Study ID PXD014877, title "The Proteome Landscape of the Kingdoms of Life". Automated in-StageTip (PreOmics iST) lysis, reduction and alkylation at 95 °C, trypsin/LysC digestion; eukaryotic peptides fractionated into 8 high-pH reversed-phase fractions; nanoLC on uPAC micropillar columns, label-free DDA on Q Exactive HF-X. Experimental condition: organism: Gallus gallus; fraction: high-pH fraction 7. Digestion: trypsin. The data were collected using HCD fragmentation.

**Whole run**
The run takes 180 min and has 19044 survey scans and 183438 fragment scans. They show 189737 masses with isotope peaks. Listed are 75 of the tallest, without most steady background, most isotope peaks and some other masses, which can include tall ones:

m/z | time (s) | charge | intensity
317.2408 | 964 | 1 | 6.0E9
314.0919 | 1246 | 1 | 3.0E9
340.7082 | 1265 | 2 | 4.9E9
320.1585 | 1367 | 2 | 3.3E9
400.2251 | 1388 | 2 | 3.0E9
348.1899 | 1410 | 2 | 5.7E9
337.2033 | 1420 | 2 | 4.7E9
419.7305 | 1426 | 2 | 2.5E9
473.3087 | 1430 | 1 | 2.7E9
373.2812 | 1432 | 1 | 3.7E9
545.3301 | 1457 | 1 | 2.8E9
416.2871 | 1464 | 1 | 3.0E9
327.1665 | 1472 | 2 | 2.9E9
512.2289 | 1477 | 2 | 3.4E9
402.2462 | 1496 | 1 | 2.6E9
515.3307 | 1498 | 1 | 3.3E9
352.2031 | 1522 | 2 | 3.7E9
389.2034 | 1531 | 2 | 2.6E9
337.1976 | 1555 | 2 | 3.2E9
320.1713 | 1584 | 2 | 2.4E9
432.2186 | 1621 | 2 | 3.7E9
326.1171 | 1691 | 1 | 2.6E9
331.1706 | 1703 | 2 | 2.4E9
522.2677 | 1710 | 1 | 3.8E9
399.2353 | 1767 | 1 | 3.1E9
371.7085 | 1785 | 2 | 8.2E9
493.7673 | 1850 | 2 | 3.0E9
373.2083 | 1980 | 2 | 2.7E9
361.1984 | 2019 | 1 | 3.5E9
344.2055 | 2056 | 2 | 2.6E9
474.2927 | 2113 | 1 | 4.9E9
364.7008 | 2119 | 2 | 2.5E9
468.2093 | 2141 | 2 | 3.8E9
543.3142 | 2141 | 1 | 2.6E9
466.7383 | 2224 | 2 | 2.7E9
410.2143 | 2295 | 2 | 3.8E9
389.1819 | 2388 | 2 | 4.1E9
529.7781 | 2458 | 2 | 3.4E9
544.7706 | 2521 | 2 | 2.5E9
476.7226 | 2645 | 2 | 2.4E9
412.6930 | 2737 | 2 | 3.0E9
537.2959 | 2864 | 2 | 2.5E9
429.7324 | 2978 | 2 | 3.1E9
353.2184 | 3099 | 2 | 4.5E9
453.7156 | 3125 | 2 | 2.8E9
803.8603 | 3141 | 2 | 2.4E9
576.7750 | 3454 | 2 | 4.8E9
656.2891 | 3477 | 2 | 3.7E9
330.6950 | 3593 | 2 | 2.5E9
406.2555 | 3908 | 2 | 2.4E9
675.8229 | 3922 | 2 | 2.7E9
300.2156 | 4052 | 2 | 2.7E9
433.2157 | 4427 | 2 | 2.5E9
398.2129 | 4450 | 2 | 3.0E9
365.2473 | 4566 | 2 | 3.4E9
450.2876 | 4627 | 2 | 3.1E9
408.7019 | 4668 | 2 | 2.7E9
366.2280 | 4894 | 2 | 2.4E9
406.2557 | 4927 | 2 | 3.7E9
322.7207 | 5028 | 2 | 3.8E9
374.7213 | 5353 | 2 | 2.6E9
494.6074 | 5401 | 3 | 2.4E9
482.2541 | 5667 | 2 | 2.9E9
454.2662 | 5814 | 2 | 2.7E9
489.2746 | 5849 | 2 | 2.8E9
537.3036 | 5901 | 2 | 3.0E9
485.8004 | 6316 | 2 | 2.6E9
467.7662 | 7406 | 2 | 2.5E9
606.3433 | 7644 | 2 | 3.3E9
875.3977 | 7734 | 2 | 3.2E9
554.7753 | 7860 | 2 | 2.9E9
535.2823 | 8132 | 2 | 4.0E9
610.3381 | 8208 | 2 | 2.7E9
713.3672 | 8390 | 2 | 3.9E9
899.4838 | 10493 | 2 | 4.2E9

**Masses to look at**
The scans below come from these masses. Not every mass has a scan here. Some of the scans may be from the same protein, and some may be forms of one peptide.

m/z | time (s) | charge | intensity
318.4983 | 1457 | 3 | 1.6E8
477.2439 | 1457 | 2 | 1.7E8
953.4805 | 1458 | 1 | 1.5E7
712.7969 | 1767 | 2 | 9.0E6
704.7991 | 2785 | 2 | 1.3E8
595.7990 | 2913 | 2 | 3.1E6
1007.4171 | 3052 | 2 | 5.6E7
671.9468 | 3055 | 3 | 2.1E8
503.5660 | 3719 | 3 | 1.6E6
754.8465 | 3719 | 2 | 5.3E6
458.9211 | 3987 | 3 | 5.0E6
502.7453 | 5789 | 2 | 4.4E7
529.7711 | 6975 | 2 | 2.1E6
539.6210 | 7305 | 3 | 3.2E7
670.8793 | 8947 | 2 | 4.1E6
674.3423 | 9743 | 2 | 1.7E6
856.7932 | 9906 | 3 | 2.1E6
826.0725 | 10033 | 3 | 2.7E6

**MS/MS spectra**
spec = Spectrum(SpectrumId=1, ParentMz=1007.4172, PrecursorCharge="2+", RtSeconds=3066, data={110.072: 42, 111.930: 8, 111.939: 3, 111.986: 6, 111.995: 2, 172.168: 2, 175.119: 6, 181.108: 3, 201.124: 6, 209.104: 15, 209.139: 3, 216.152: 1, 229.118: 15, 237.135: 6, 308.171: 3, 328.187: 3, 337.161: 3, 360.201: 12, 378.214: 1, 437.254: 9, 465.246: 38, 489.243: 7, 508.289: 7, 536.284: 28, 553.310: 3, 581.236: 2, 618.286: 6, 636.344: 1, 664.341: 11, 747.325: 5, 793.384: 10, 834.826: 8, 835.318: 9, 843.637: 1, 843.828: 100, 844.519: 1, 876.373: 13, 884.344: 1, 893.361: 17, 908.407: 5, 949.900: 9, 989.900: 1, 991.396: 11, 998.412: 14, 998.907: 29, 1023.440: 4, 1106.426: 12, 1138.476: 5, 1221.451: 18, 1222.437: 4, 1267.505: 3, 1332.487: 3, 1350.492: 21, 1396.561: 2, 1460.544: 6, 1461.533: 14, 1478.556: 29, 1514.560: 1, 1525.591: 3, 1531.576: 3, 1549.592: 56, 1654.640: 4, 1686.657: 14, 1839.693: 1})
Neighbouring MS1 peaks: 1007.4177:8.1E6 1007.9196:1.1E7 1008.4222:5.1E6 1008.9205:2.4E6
Top candidate: DLVHAQEDDDEEEEGQR 99%
Protein: NSFL1 cofactor p47 (NSFL1C, Q5ZK10)
Explained peaks: y1 175.119, y3 360.201, y4 489.243, y5 618.286, y6 747.325, y7 876.373, y8 991.396, y9 1106.426, y10 1221.451, y11 1350.492, y12 1478.556, y13 1549.592, y14 1686.657, y14++ 843.828, y15++ 893.361, y16++ 949.900, b2 229.118, b3 328.187, b4 465.246, b5 536.284, b6 664.341, b7 793.384, b8 908.407, b9 1023.440, b10 1138.476, b11 1267.505, b12 1396.561, b13 1525.591, b14 1654.640, y11-H2O 1332.487, y12-H2O 1460.544, y12-NH3 1461.533, y13-H2O 1531.576, y14-H2O++ 834.826, y14-NH3++ 835.318, a2 201.124, a4 437.254, a5 508.289, a6 636.344, precursor-H2O++ 998.412, precursor-NH3++ 998.907, internal-HA-CO 181.108, internal-HA 209.104, internal-VH-CO 209.139, internal-VH 237.135, internal-VHA 308.171, internal-HAQ 337.161, immonium H 110.072

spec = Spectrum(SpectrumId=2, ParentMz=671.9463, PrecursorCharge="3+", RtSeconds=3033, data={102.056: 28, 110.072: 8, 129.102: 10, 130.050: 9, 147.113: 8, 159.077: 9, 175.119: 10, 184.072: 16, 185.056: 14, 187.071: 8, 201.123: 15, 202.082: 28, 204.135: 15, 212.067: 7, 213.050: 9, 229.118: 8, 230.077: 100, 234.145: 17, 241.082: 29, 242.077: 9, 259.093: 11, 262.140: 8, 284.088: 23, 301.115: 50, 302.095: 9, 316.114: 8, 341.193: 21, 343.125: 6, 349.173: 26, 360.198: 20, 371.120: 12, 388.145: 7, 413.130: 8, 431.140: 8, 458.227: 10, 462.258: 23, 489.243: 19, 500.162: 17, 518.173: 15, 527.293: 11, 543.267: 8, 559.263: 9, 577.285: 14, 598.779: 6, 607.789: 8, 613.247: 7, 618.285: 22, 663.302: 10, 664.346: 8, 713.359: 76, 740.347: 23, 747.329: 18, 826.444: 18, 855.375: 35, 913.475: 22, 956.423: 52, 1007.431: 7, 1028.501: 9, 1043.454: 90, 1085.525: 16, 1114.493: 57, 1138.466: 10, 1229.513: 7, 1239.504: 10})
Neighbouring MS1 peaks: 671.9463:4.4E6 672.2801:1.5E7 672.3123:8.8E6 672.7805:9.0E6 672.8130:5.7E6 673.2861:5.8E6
Same neutral mass as scan 1, in a different charge state. Shared peaks include that scan's b2, b6, b10, y1, y3, y4, y5 and y6.
Top candidate: DLVHAQEDDDEEEEGQR 90%
Protein: NSFL1 cofactor p47 (NSFL1C, Q5ZK10)
Explained peaks: y1 175.119, y3 360.198, y4 489.243, y5 618.285, y6 747.329, b2 229.118, b6 664.346, b10 1138.466, a2 201.123, immonium E 102.056, immonium H 110.072

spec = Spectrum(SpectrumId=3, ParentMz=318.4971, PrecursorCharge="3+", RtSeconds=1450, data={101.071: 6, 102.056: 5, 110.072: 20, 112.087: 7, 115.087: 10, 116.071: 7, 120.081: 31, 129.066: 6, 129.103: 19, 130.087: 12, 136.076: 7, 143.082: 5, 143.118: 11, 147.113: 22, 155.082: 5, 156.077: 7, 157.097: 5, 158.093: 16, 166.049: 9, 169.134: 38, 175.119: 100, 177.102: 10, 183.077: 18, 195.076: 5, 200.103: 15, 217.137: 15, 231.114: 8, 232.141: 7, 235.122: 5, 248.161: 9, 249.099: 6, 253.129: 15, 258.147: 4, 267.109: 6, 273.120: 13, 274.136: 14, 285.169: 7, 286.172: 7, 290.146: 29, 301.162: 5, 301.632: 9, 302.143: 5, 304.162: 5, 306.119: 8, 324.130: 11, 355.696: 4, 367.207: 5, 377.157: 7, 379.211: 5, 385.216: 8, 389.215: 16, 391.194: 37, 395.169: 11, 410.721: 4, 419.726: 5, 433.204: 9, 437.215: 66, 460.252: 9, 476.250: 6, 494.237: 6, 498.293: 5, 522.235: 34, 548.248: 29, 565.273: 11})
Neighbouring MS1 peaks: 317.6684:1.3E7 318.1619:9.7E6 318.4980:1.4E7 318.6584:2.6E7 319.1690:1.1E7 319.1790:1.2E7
Top candidate: EHGAVAVDR 99%
Protein: NSFL1 cofactor p47 (NSFL1C, Q5ZK10)
Explained peaks: y1 175.119, y2 290.146, y3 389.215, y4 460.252, b2 267.109, b3 324.130, b4 395.169, b5 494.237, b6 565.273, y1-NH3 158.093, y2-NH3 273.120, b2-H2O 249.099, b3-H2O 306.119, b4-H2O 377.157, b6-H2O++ 274.136, a1 102.056, immonium H 110.072, immonium R-NH3 112.087

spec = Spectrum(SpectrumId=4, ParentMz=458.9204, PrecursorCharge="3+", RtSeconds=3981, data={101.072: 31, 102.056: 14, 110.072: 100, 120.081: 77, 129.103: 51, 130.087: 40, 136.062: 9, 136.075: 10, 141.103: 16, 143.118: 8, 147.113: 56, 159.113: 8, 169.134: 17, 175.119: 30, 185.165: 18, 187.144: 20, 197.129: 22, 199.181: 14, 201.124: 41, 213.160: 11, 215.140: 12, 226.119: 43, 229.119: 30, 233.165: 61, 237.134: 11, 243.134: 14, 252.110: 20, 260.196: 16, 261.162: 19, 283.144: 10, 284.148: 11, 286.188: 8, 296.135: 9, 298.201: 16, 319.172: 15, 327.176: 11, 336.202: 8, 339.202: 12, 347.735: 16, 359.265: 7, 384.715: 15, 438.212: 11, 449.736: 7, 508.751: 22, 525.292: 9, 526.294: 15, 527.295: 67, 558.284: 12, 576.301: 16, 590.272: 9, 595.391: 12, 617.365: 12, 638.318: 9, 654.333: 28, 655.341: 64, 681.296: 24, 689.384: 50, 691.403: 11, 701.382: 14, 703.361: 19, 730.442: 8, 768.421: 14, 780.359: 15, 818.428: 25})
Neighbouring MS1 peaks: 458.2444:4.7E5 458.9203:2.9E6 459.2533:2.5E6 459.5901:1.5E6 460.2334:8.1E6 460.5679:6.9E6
Top candidate: HNSVQDVHVVLK 99%
Protein: NSFL1 cofactor p47 (NSFL1C, Q5ZK10)
Explained peaks: y1 147.113, y2 260.196, y3 359.265, y5 595.391, y5++ 298.201, y6++ 347.735, b2 252.110, b4 438.212, b6 681.296, b7 780.359, b9++ 508.751, b10++ 558.284, y1-H2O 129.103, y1-NH3 130.087, internal-VHV 336.202, immonium Q 101.072, immonium H 110.072

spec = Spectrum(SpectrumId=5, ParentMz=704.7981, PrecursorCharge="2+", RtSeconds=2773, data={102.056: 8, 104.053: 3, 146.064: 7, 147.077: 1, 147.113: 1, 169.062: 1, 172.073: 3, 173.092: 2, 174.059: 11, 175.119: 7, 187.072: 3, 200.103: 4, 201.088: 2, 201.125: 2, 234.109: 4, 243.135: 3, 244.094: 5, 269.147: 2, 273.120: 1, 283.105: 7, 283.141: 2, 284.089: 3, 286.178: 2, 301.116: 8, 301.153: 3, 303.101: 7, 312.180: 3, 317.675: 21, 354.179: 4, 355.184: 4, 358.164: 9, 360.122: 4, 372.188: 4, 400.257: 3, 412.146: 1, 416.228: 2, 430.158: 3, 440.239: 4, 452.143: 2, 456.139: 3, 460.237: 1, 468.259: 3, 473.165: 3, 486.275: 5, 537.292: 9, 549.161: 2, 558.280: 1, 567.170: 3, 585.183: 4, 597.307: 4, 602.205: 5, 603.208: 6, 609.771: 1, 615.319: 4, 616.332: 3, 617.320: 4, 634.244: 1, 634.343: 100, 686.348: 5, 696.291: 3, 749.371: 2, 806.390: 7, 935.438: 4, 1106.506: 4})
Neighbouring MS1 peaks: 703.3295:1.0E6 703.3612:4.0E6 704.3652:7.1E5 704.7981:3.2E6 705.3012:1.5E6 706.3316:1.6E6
Top candidate: (+42.01)-MEGNEGDPPGAHR 99%
Protein: Bcl-2 homologous antagonist/killer (BAK1, A0A8V1A9Q3)
Explained peaks: y1 175.119, y2 312.180, y4 440.239, y5 537.292, y6 634.343, y6++ 317.675, y7 749.371, y8 806.390, y9 935.438, y11 1106.506, b1 174.059, b2 303.101, b3 360.122, b5 603.208, y6-NH3 617.320, a1 146.064, precursor-NH3++ 696.291, internal-EG-H2O 169.062, internal-GN 172.073, internal-EG 187.072, internal-NE 244.094, internal-EGN-H2O 283.105, internal-EGN 301.116, internal-EGNE 430.158, immonium E 102.056, immonium M 104.053

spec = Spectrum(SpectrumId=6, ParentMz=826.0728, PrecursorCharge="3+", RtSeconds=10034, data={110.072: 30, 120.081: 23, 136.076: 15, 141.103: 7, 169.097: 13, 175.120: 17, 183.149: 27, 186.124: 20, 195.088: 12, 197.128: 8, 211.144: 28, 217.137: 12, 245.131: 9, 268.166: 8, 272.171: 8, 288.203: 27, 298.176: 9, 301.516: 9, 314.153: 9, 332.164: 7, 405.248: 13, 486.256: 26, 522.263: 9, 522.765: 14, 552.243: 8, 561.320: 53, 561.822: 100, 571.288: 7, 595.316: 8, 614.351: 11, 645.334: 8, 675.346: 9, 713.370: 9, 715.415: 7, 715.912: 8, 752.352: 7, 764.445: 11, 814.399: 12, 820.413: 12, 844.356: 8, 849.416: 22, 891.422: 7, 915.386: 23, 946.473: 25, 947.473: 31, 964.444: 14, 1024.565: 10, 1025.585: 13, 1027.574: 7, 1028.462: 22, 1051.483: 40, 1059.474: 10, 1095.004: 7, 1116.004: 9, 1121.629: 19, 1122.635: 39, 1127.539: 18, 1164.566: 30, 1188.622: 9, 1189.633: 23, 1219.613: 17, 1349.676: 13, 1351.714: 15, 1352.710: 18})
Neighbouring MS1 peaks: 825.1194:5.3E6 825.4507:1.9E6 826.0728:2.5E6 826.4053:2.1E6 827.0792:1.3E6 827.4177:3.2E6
Top candidate: HGEIDYEAIVKLSDNFNGADLR 90%
Protein: LP16188p (Rpt4-RA, C1C3F8, Drosophila melanogaster)
Explained peaks: y1 175.120, y2 288.203, y6 645.334, y12 1349.676, y12++ 675.346, b2 195.088, b5 552.243, b7 844.356, b8 915.386, b9 1028.462, b10 1127.539, b20++ 1095.004, precursor-NH3+++ 820.413, immonium H 110.072, immonium F 120.081, immonium Y 136.076

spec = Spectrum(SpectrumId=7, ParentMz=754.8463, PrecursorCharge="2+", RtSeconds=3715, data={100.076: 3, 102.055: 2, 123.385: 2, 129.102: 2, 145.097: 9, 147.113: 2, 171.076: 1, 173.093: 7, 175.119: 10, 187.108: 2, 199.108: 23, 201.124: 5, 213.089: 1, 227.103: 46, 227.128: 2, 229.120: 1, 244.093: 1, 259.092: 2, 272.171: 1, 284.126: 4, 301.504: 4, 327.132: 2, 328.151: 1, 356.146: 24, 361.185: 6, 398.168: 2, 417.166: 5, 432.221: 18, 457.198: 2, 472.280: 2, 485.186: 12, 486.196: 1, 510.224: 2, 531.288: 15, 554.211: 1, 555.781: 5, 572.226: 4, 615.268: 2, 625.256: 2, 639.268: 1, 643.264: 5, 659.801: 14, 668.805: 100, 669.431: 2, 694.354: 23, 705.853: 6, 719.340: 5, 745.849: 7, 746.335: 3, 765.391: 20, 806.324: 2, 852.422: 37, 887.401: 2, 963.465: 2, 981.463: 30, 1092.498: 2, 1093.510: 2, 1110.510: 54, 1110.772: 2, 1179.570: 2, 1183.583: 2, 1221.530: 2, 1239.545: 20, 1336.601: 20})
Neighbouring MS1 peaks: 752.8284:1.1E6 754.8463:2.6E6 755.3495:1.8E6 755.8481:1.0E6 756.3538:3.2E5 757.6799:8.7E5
Top candidate: ATPEEESAYVAGER 99%
Protein: NSFL1 cofactor p47 (NSFL1C, Q5ZK10)
Explained peaks: y1 175.119, y3 361.185, y4 432.221, y5 531.288, y6 694.354, y7 765.391, y8 852.422, y9 981.463, y10 1110.510, y11 1239.545, y12 1336.601, y12++ 668.805, b2 173.093, y9-H2O 963.465, y10-H2O 1092.498, y11-H2O 1221.530, y12-H2O++ 659.801, b5-H2O 510.224, b6-H2O 639.268, a2 145.097, precursor-H2O++ 745.849, precursor-NH3++ 746.335, internal-TP 199.108, internal-PE 227.103, internal-EE 259.092, internal-TPE 328.151, internal-PEE 356.146, internal-PEEE 485.186, immonium E 102.055, y10-H2O isotope 1093.510

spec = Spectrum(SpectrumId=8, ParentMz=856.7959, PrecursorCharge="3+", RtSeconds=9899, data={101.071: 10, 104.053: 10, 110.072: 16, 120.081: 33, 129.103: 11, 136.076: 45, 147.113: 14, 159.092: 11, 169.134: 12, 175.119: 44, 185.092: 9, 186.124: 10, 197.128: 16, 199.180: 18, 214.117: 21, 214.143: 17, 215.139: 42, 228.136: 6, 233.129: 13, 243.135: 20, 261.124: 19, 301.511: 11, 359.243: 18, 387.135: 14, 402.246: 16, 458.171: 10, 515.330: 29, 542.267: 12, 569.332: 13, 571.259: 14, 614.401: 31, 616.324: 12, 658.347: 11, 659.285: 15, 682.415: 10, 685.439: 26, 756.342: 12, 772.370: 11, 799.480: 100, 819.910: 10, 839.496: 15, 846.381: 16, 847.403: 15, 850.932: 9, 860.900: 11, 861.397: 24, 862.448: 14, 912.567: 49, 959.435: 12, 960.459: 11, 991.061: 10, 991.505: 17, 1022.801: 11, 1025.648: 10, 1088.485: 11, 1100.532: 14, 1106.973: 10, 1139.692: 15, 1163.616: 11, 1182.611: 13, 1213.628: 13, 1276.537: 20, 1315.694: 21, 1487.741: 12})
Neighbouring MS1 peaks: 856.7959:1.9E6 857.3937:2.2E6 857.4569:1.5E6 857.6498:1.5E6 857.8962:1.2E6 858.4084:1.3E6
Top candidate: ELTDENQTLK(+57.02)EANLLNAVIVQR 60%; or ELTDENQTLKE(+57.02)ANLLNAVIVQR 10%
These differ only in where the modification sits.
Protein: NSFL1 cofactor p47 (NSFL1C, Q5ZK10), if the peptide is right
Explained peaks for the first candidate: y1 175.119, y3 402.246, y4 515.330, y5 614.401, y6 685.439, y7 799.480, y8 912.567, y9 1025.648, y10 1139.692, y17++ 991.061, y20++ 1163.616, b2 243.135, b13++ 772.370, b14-H2O++ 819.910, a2 215.139, immonium Q 101.071

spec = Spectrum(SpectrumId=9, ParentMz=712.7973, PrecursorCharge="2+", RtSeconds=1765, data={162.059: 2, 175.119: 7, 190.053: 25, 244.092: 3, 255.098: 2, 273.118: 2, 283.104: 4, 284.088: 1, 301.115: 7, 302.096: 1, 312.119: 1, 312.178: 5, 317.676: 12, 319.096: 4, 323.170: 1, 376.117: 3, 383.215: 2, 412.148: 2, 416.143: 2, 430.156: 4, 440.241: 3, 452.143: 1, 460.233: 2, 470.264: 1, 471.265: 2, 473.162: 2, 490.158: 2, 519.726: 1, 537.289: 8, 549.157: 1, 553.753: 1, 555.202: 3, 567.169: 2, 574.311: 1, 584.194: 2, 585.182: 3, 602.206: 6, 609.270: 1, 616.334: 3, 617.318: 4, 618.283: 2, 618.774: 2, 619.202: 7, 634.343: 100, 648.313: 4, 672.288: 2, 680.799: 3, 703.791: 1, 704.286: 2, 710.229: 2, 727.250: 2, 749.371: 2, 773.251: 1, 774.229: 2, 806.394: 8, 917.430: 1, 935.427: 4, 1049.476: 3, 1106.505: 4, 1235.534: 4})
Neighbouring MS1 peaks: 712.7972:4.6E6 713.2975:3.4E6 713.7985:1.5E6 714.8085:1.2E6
Relative to scan 5, this peptide measures about 16.00 Da heavier. Shared peaks include that scan's y4, y5, y6, y6++, y7, y8, y9 and y11. Moved by the same mass: scan 5's b1 to 190.053, b2 to 319.096, b3 to 376.117, b5 to 619.202.
Top candidate: (+42.01)-M(+15.99)EGNEGDPPGAHR 99%
Protein: Bcl-2 homologous antagonist/killer (BAK1, A0A8V1A9Q3)
Explained peaks: y1 175.119, y2 312.178, y3 383.215, y4 440.241, y5 537.289, y6 634.343, y6++ 317.676, y7 749.371, y8 806.394, y9 935.427, y10 1049.476, y11 1106.505, y11++ 553.753, y12 1235.534, b1 190.053, b2 319.096, b3 376.117, b4 490.158, b5 619.202, y6-NH3 617.318, y9-H2O 917.430, y12-H2O++ 609.270, b2-CH4SO 255.098, b3-CH4SO 312.119, b5-CH4SO 555.202, b7-CH4SO 727.250, b7-NH3 774.229, a1 162.059, precursor-CH4SO++ 680.799, precursor-H2O++ 703.791, precursor-NH3++ 704.286, internal-NE 244.092, internal-EGN-H2O 283.104, internal-EGD-H2O 284.088, internal-EGN 301.115, internal-EGD 302.096, internal-PPGA 323.170, internal-NEGD 416.143, internal-EGNE 430.156, internal-PPGAH 460.233

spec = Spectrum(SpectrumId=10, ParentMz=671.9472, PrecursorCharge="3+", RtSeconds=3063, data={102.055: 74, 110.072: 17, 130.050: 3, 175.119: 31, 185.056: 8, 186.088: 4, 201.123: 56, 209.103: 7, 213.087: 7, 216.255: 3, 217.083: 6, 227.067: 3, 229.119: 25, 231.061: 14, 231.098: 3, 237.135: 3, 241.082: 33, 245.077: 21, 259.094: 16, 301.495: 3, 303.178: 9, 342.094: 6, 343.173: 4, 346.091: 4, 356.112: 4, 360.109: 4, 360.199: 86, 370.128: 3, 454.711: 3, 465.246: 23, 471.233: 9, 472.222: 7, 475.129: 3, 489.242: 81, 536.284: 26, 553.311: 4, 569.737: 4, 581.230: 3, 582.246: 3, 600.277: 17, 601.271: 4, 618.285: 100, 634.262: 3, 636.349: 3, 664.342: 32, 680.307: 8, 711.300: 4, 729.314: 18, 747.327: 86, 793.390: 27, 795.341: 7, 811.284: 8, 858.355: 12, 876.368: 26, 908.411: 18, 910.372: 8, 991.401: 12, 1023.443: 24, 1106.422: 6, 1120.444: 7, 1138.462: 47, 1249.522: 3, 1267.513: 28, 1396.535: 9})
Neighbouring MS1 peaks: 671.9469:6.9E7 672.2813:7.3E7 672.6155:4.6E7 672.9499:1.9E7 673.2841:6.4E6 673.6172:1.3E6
The same neutral mass as scan 1, in a different charge state and at about the same time. Recurring here: that scan's y1, y3, y4, y5, y6, y7, y8 and y9.
Top candidate: DLVHAQEDDDEEEEGQR 99%
Protein: NSFL1 cofactor p47 (NSFL1C, Q5ZK10)
Explained peaks: y1 175.119, y2 303.178, y3 360.199, y4 489.242, y5 618.285, y6 747.327, y7 876.368, y8 991.401, y9 1106.422, b2 229.119, b4 465.246, b5 536.284, b6 664.342, b7 793.390, b8 908.411, b8++ 454.711, b9 1023.443, b10 1138.462, b10++ 569.737, b11 1267.513, b11++ 634.262, y3-NH3 343.173, y4-H2O 471.233, y5-H2O 600.277, y6-H2O 729.314, y7-H2O 858.355, a2 201.123, a6 636.349, internal-GQ 186.088, internal-HA 209.103, internal-ED-CO 217.083, internal-ED-H2O 227.067, internal-DD 231.061, internal-EE-CO 231.098, internal-VH 237.135, internal-EE-H2O 241.082, internal-ED 245.077, internal-EE 259.094, internal-DDD 346.091, internal-EDDD 475.129, immonium E 102.055, immonium H 110.072

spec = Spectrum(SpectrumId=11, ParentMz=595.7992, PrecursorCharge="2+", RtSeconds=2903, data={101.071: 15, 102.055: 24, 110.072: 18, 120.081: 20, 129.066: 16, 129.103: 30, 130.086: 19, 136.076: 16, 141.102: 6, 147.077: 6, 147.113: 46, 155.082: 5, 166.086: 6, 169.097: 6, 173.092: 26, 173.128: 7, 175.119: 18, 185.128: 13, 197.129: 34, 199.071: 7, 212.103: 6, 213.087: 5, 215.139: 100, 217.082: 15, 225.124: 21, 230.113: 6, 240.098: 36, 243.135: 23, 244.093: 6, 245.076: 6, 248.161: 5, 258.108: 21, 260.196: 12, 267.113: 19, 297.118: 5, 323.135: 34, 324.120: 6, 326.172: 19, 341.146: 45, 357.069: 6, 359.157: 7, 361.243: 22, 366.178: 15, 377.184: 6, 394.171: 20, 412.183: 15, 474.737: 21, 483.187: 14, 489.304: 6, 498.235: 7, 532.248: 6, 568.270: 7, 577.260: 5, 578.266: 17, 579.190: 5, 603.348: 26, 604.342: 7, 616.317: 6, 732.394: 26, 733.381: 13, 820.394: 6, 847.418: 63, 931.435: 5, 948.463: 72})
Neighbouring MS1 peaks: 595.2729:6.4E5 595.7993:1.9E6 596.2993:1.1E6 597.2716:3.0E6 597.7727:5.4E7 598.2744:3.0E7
Top candidate: ELTDENQTLK 99%
Protein: NSFL1 cofactor p47 (NSFL1C, Q5ZK10)
Explained peaks: y1 147.113, y2 260.196, y3 361.243, y4 489.304, y5 603.348, y6 732.394, y7 847.418, y8 948.463, y8++ 474.737, b2 243.135, y1-H2O 129.103, y1-NH3 130.086, y8-NH3 931.435, b2-H2O 225.124, b3-H2O 326.172, a1 102.055, a2 215.139, internal-TD-H2O 199.071, internal-QT-H2O 212.103, internal-TD 217.082, internal-QT 230.113, internal-EN 244.093, internal-DE 245.076, immonium Q 101.071

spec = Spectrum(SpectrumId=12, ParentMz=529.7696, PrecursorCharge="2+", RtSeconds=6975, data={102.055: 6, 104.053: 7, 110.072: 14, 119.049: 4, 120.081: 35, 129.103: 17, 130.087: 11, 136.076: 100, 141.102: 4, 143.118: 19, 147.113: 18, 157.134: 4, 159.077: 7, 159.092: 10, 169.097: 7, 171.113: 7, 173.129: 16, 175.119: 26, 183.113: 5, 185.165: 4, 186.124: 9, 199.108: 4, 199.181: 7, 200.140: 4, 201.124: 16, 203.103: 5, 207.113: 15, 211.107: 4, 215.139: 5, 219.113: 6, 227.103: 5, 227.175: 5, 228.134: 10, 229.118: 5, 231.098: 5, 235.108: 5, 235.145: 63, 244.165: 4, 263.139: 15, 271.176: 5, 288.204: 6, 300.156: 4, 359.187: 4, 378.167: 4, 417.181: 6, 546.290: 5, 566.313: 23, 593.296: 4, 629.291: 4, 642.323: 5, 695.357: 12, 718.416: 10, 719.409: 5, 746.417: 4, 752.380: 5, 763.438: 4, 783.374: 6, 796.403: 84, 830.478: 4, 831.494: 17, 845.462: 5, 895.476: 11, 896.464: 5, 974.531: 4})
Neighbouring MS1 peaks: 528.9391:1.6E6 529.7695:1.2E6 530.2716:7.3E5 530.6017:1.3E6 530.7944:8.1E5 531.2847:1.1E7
Top candidate: YVTEFMLR 99%
Protein: Bcl-2 homologous antagonist/killer (BAK1, A0A8V1A9Q3)
Explained peaks: y1 175.119, y2 288.204, y4 566.313, y5 695.357, y6 796.403, y7 895.476, b2 263.139, y2-NH3 271.176, a2 235.145, internal-VT-CO 173.129, internal-VT-H2O 183.113, internal-VT 201.124, internal-TE-CO 203.103, internal-TE 231.098, internal-TEF 378.167, immonium E 102.055, immonium M 104.053, immonium F 120.081, immonium Y 136.076

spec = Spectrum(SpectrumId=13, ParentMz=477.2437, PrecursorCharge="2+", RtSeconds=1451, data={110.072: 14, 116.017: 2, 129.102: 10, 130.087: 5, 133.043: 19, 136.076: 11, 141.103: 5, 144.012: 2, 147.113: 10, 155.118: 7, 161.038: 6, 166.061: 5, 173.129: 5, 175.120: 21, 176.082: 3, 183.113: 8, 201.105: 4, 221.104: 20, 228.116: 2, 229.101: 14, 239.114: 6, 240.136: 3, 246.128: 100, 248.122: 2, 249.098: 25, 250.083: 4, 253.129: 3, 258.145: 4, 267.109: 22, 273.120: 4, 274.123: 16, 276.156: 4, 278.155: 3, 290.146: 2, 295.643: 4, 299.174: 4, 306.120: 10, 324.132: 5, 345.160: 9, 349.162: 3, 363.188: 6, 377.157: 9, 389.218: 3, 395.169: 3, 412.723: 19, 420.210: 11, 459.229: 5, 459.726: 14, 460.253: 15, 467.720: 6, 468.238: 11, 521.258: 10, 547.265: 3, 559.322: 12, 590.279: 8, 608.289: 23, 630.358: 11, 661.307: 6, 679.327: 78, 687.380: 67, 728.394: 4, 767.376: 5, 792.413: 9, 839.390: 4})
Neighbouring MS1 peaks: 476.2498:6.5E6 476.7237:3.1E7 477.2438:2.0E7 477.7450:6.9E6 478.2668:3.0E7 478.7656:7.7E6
Same neutral mass as scan 3, at another charge and at about the same time. Shared peaks include that scan's b2, b3, b4, y1, y2, y3 and y4.
Top candidate: EHGAVAVDR 99%
Protein: NSFL1 cofactor p47 (NSFL1C, Q5ZK10)
Explained peaks: y1 175.120, y2 290.146, y3 389.218, y4 460.253, y5 559.322, y6 630.358, y7 687.380, y8++ 412.723, b2 267.109, b3 324.132, b4 395.169, y2-NH3 273.120, b2-H2O 249.098, b3-H2O 306.120, b4-H2O 377.157, b6-H2O 547.265, a2 239.114, precursor-H2O++ 468.238, internal-GAVA 299.174, immonium H 110.072

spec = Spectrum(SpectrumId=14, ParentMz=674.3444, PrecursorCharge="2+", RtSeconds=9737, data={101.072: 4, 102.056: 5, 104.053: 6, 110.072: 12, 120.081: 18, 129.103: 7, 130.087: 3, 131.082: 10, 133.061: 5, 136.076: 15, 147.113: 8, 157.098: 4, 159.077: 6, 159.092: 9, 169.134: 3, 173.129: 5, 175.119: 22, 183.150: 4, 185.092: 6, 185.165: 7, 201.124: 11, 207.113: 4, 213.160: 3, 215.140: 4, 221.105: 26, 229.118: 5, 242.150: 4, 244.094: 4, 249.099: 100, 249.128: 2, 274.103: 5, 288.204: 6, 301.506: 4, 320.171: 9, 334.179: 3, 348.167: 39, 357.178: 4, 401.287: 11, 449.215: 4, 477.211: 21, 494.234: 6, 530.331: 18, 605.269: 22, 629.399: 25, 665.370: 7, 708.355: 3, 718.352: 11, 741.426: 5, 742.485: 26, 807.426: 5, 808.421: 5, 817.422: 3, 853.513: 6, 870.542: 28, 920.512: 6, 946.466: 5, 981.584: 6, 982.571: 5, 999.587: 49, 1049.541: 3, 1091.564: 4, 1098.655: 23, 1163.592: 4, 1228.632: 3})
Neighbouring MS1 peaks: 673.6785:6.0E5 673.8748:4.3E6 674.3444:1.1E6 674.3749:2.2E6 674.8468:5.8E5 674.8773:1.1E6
Top candidate: SPNELVE(+57.02)DLFK 25%; or SPNELVED(+57.02)LFK 10%
These differ only in where the modification sits.
Protein: NSFL1 cofactor p47 (NSFL1C, Q5ZK10), if the peptide is right
Explained peaks for the first candidate: y1 147.113, y5 708.355, y6 807.426, y7 920.512, y8 1049.541, y9 1163.592, b2 185.092, y1-H2O 129.103, y1-NH3 130.087, a2 157.098, immonium E 102.056, immonium F 120.081

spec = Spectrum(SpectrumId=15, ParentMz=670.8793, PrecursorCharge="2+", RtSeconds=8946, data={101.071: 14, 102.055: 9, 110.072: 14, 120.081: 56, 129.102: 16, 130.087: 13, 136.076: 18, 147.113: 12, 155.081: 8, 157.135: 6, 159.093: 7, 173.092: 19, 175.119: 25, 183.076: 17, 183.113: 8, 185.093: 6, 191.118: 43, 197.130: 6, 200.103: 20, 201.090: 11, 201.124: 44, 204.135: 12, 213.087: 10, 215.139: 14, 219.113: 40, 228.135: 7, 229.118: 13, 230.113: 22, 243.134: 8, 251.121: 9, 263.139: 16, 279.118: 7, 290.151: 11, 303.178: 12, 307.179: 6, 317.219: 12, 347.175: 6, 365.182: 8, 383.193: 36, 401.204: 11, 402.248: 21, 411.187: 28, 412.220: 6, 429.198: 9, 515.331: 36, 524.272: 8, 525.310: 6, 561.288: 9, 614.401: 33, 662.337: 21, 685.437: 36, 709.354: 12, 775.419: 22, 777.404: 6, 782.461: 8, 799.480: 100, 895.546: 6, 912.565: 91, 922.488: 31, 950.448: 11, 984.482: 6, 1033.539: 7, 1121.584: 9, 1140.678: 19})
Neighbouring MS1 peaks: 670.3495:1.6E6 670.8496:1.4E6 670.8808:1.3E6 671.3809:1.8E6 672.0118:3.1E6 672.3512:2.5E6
Top candidate: EAN(+0.98)LLNAVIVQR 99%
Protein: NSFL1 cofactor p47 (NSFL1C, Q5ZK10)
Explained peaks: y1 175.119, y2 303.178, y3 402.248, y4 515.331, y5 614.401, y6 685.437, y7 799.480, y8 912.565, y10 1140.678, b2 201.090, b4 429.198, y7-NH3 782.461, y8-NH3 895.546, b2-H2O 183.076, b4-H2O 411.187, b5-H2O 524.272, b7-H2O 709.354, b9-NH3 922.488, a1 102.055, a2 173.092, a4 401.204, internal-N(+0.98)L-CO 201.124, internal-LN 228.135, internal-N(+0.98)L 229.118, immonium Q 101.071

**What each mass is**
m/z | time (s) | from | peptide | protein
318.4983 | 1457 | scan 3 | EHGAVAVDR | NSFL1C
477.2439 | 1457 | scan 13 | EHGAVAVDR | NSFL1C
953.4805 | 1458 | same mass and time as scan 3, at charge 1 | EHGAVAVDR | NSFL1C
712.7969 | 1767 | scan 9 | (+42.01)-M(+15.99)EGNEGDPPGAHR | BAK1
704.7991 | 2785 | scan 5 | (+42.01)-MEGNEGDPPGAHR | BAK1
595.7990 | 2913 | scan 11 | ELTDENQTLK | NSFL1C
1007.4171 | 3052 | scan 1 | DLVHAQEDDDEEEEGQR | NSFL1C
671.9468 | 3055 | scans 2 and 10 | DLVHAQEDDDEEEEGQR | NSFL1C
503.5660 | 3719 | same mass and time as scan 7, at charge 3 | ATPEEESAYVAGER | NSFL1C
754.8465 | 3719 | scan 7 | ATPEEESAYVAGER | NSFL1C
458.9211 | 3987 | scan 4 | HNSVQDVHVVLK | NSFL1C
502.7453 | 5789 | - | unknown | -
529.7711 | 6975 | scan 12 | YVTEFMLR | BAK1
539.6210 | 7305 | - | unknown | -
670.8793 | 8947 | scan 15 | EAN(+0.98)LLNAVIVQR | NSFL1C
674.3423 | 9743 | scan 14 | SPNELVE(+57.02)DLFK (only a guess) | NSFL1C, if the peptide is right
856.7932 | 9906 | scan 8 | ELTDENQTLK(+57.02)EANLLNAVIVQR (uncertain) | NSFL1C, if the peptide is right
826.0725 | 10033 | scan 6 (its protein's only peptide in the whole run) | HGEIDYEAIVKLSDNFNGADLR | Rpt4-RA (rests on one peptide)

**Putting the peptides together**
- Scans 1, 2, 3, 4, 7, 10, 11, 13 and 15: 6 peptides of NSFL1 cofactor p47 (NSFL1C, Q5ZK10). These scans cover residues 76-92, 127-135, 158-171, 173-184 and 346-367 of its 369 residues. Scans 8 and 14 may belong here too.
- Scans 5, 9 and 12: 2 peptides of Bcl-2 homologous antagonist/killer (BAK1, A0A8V1A9Q3). These scans cover residues 59-71 and 220-227 of its 274 residues.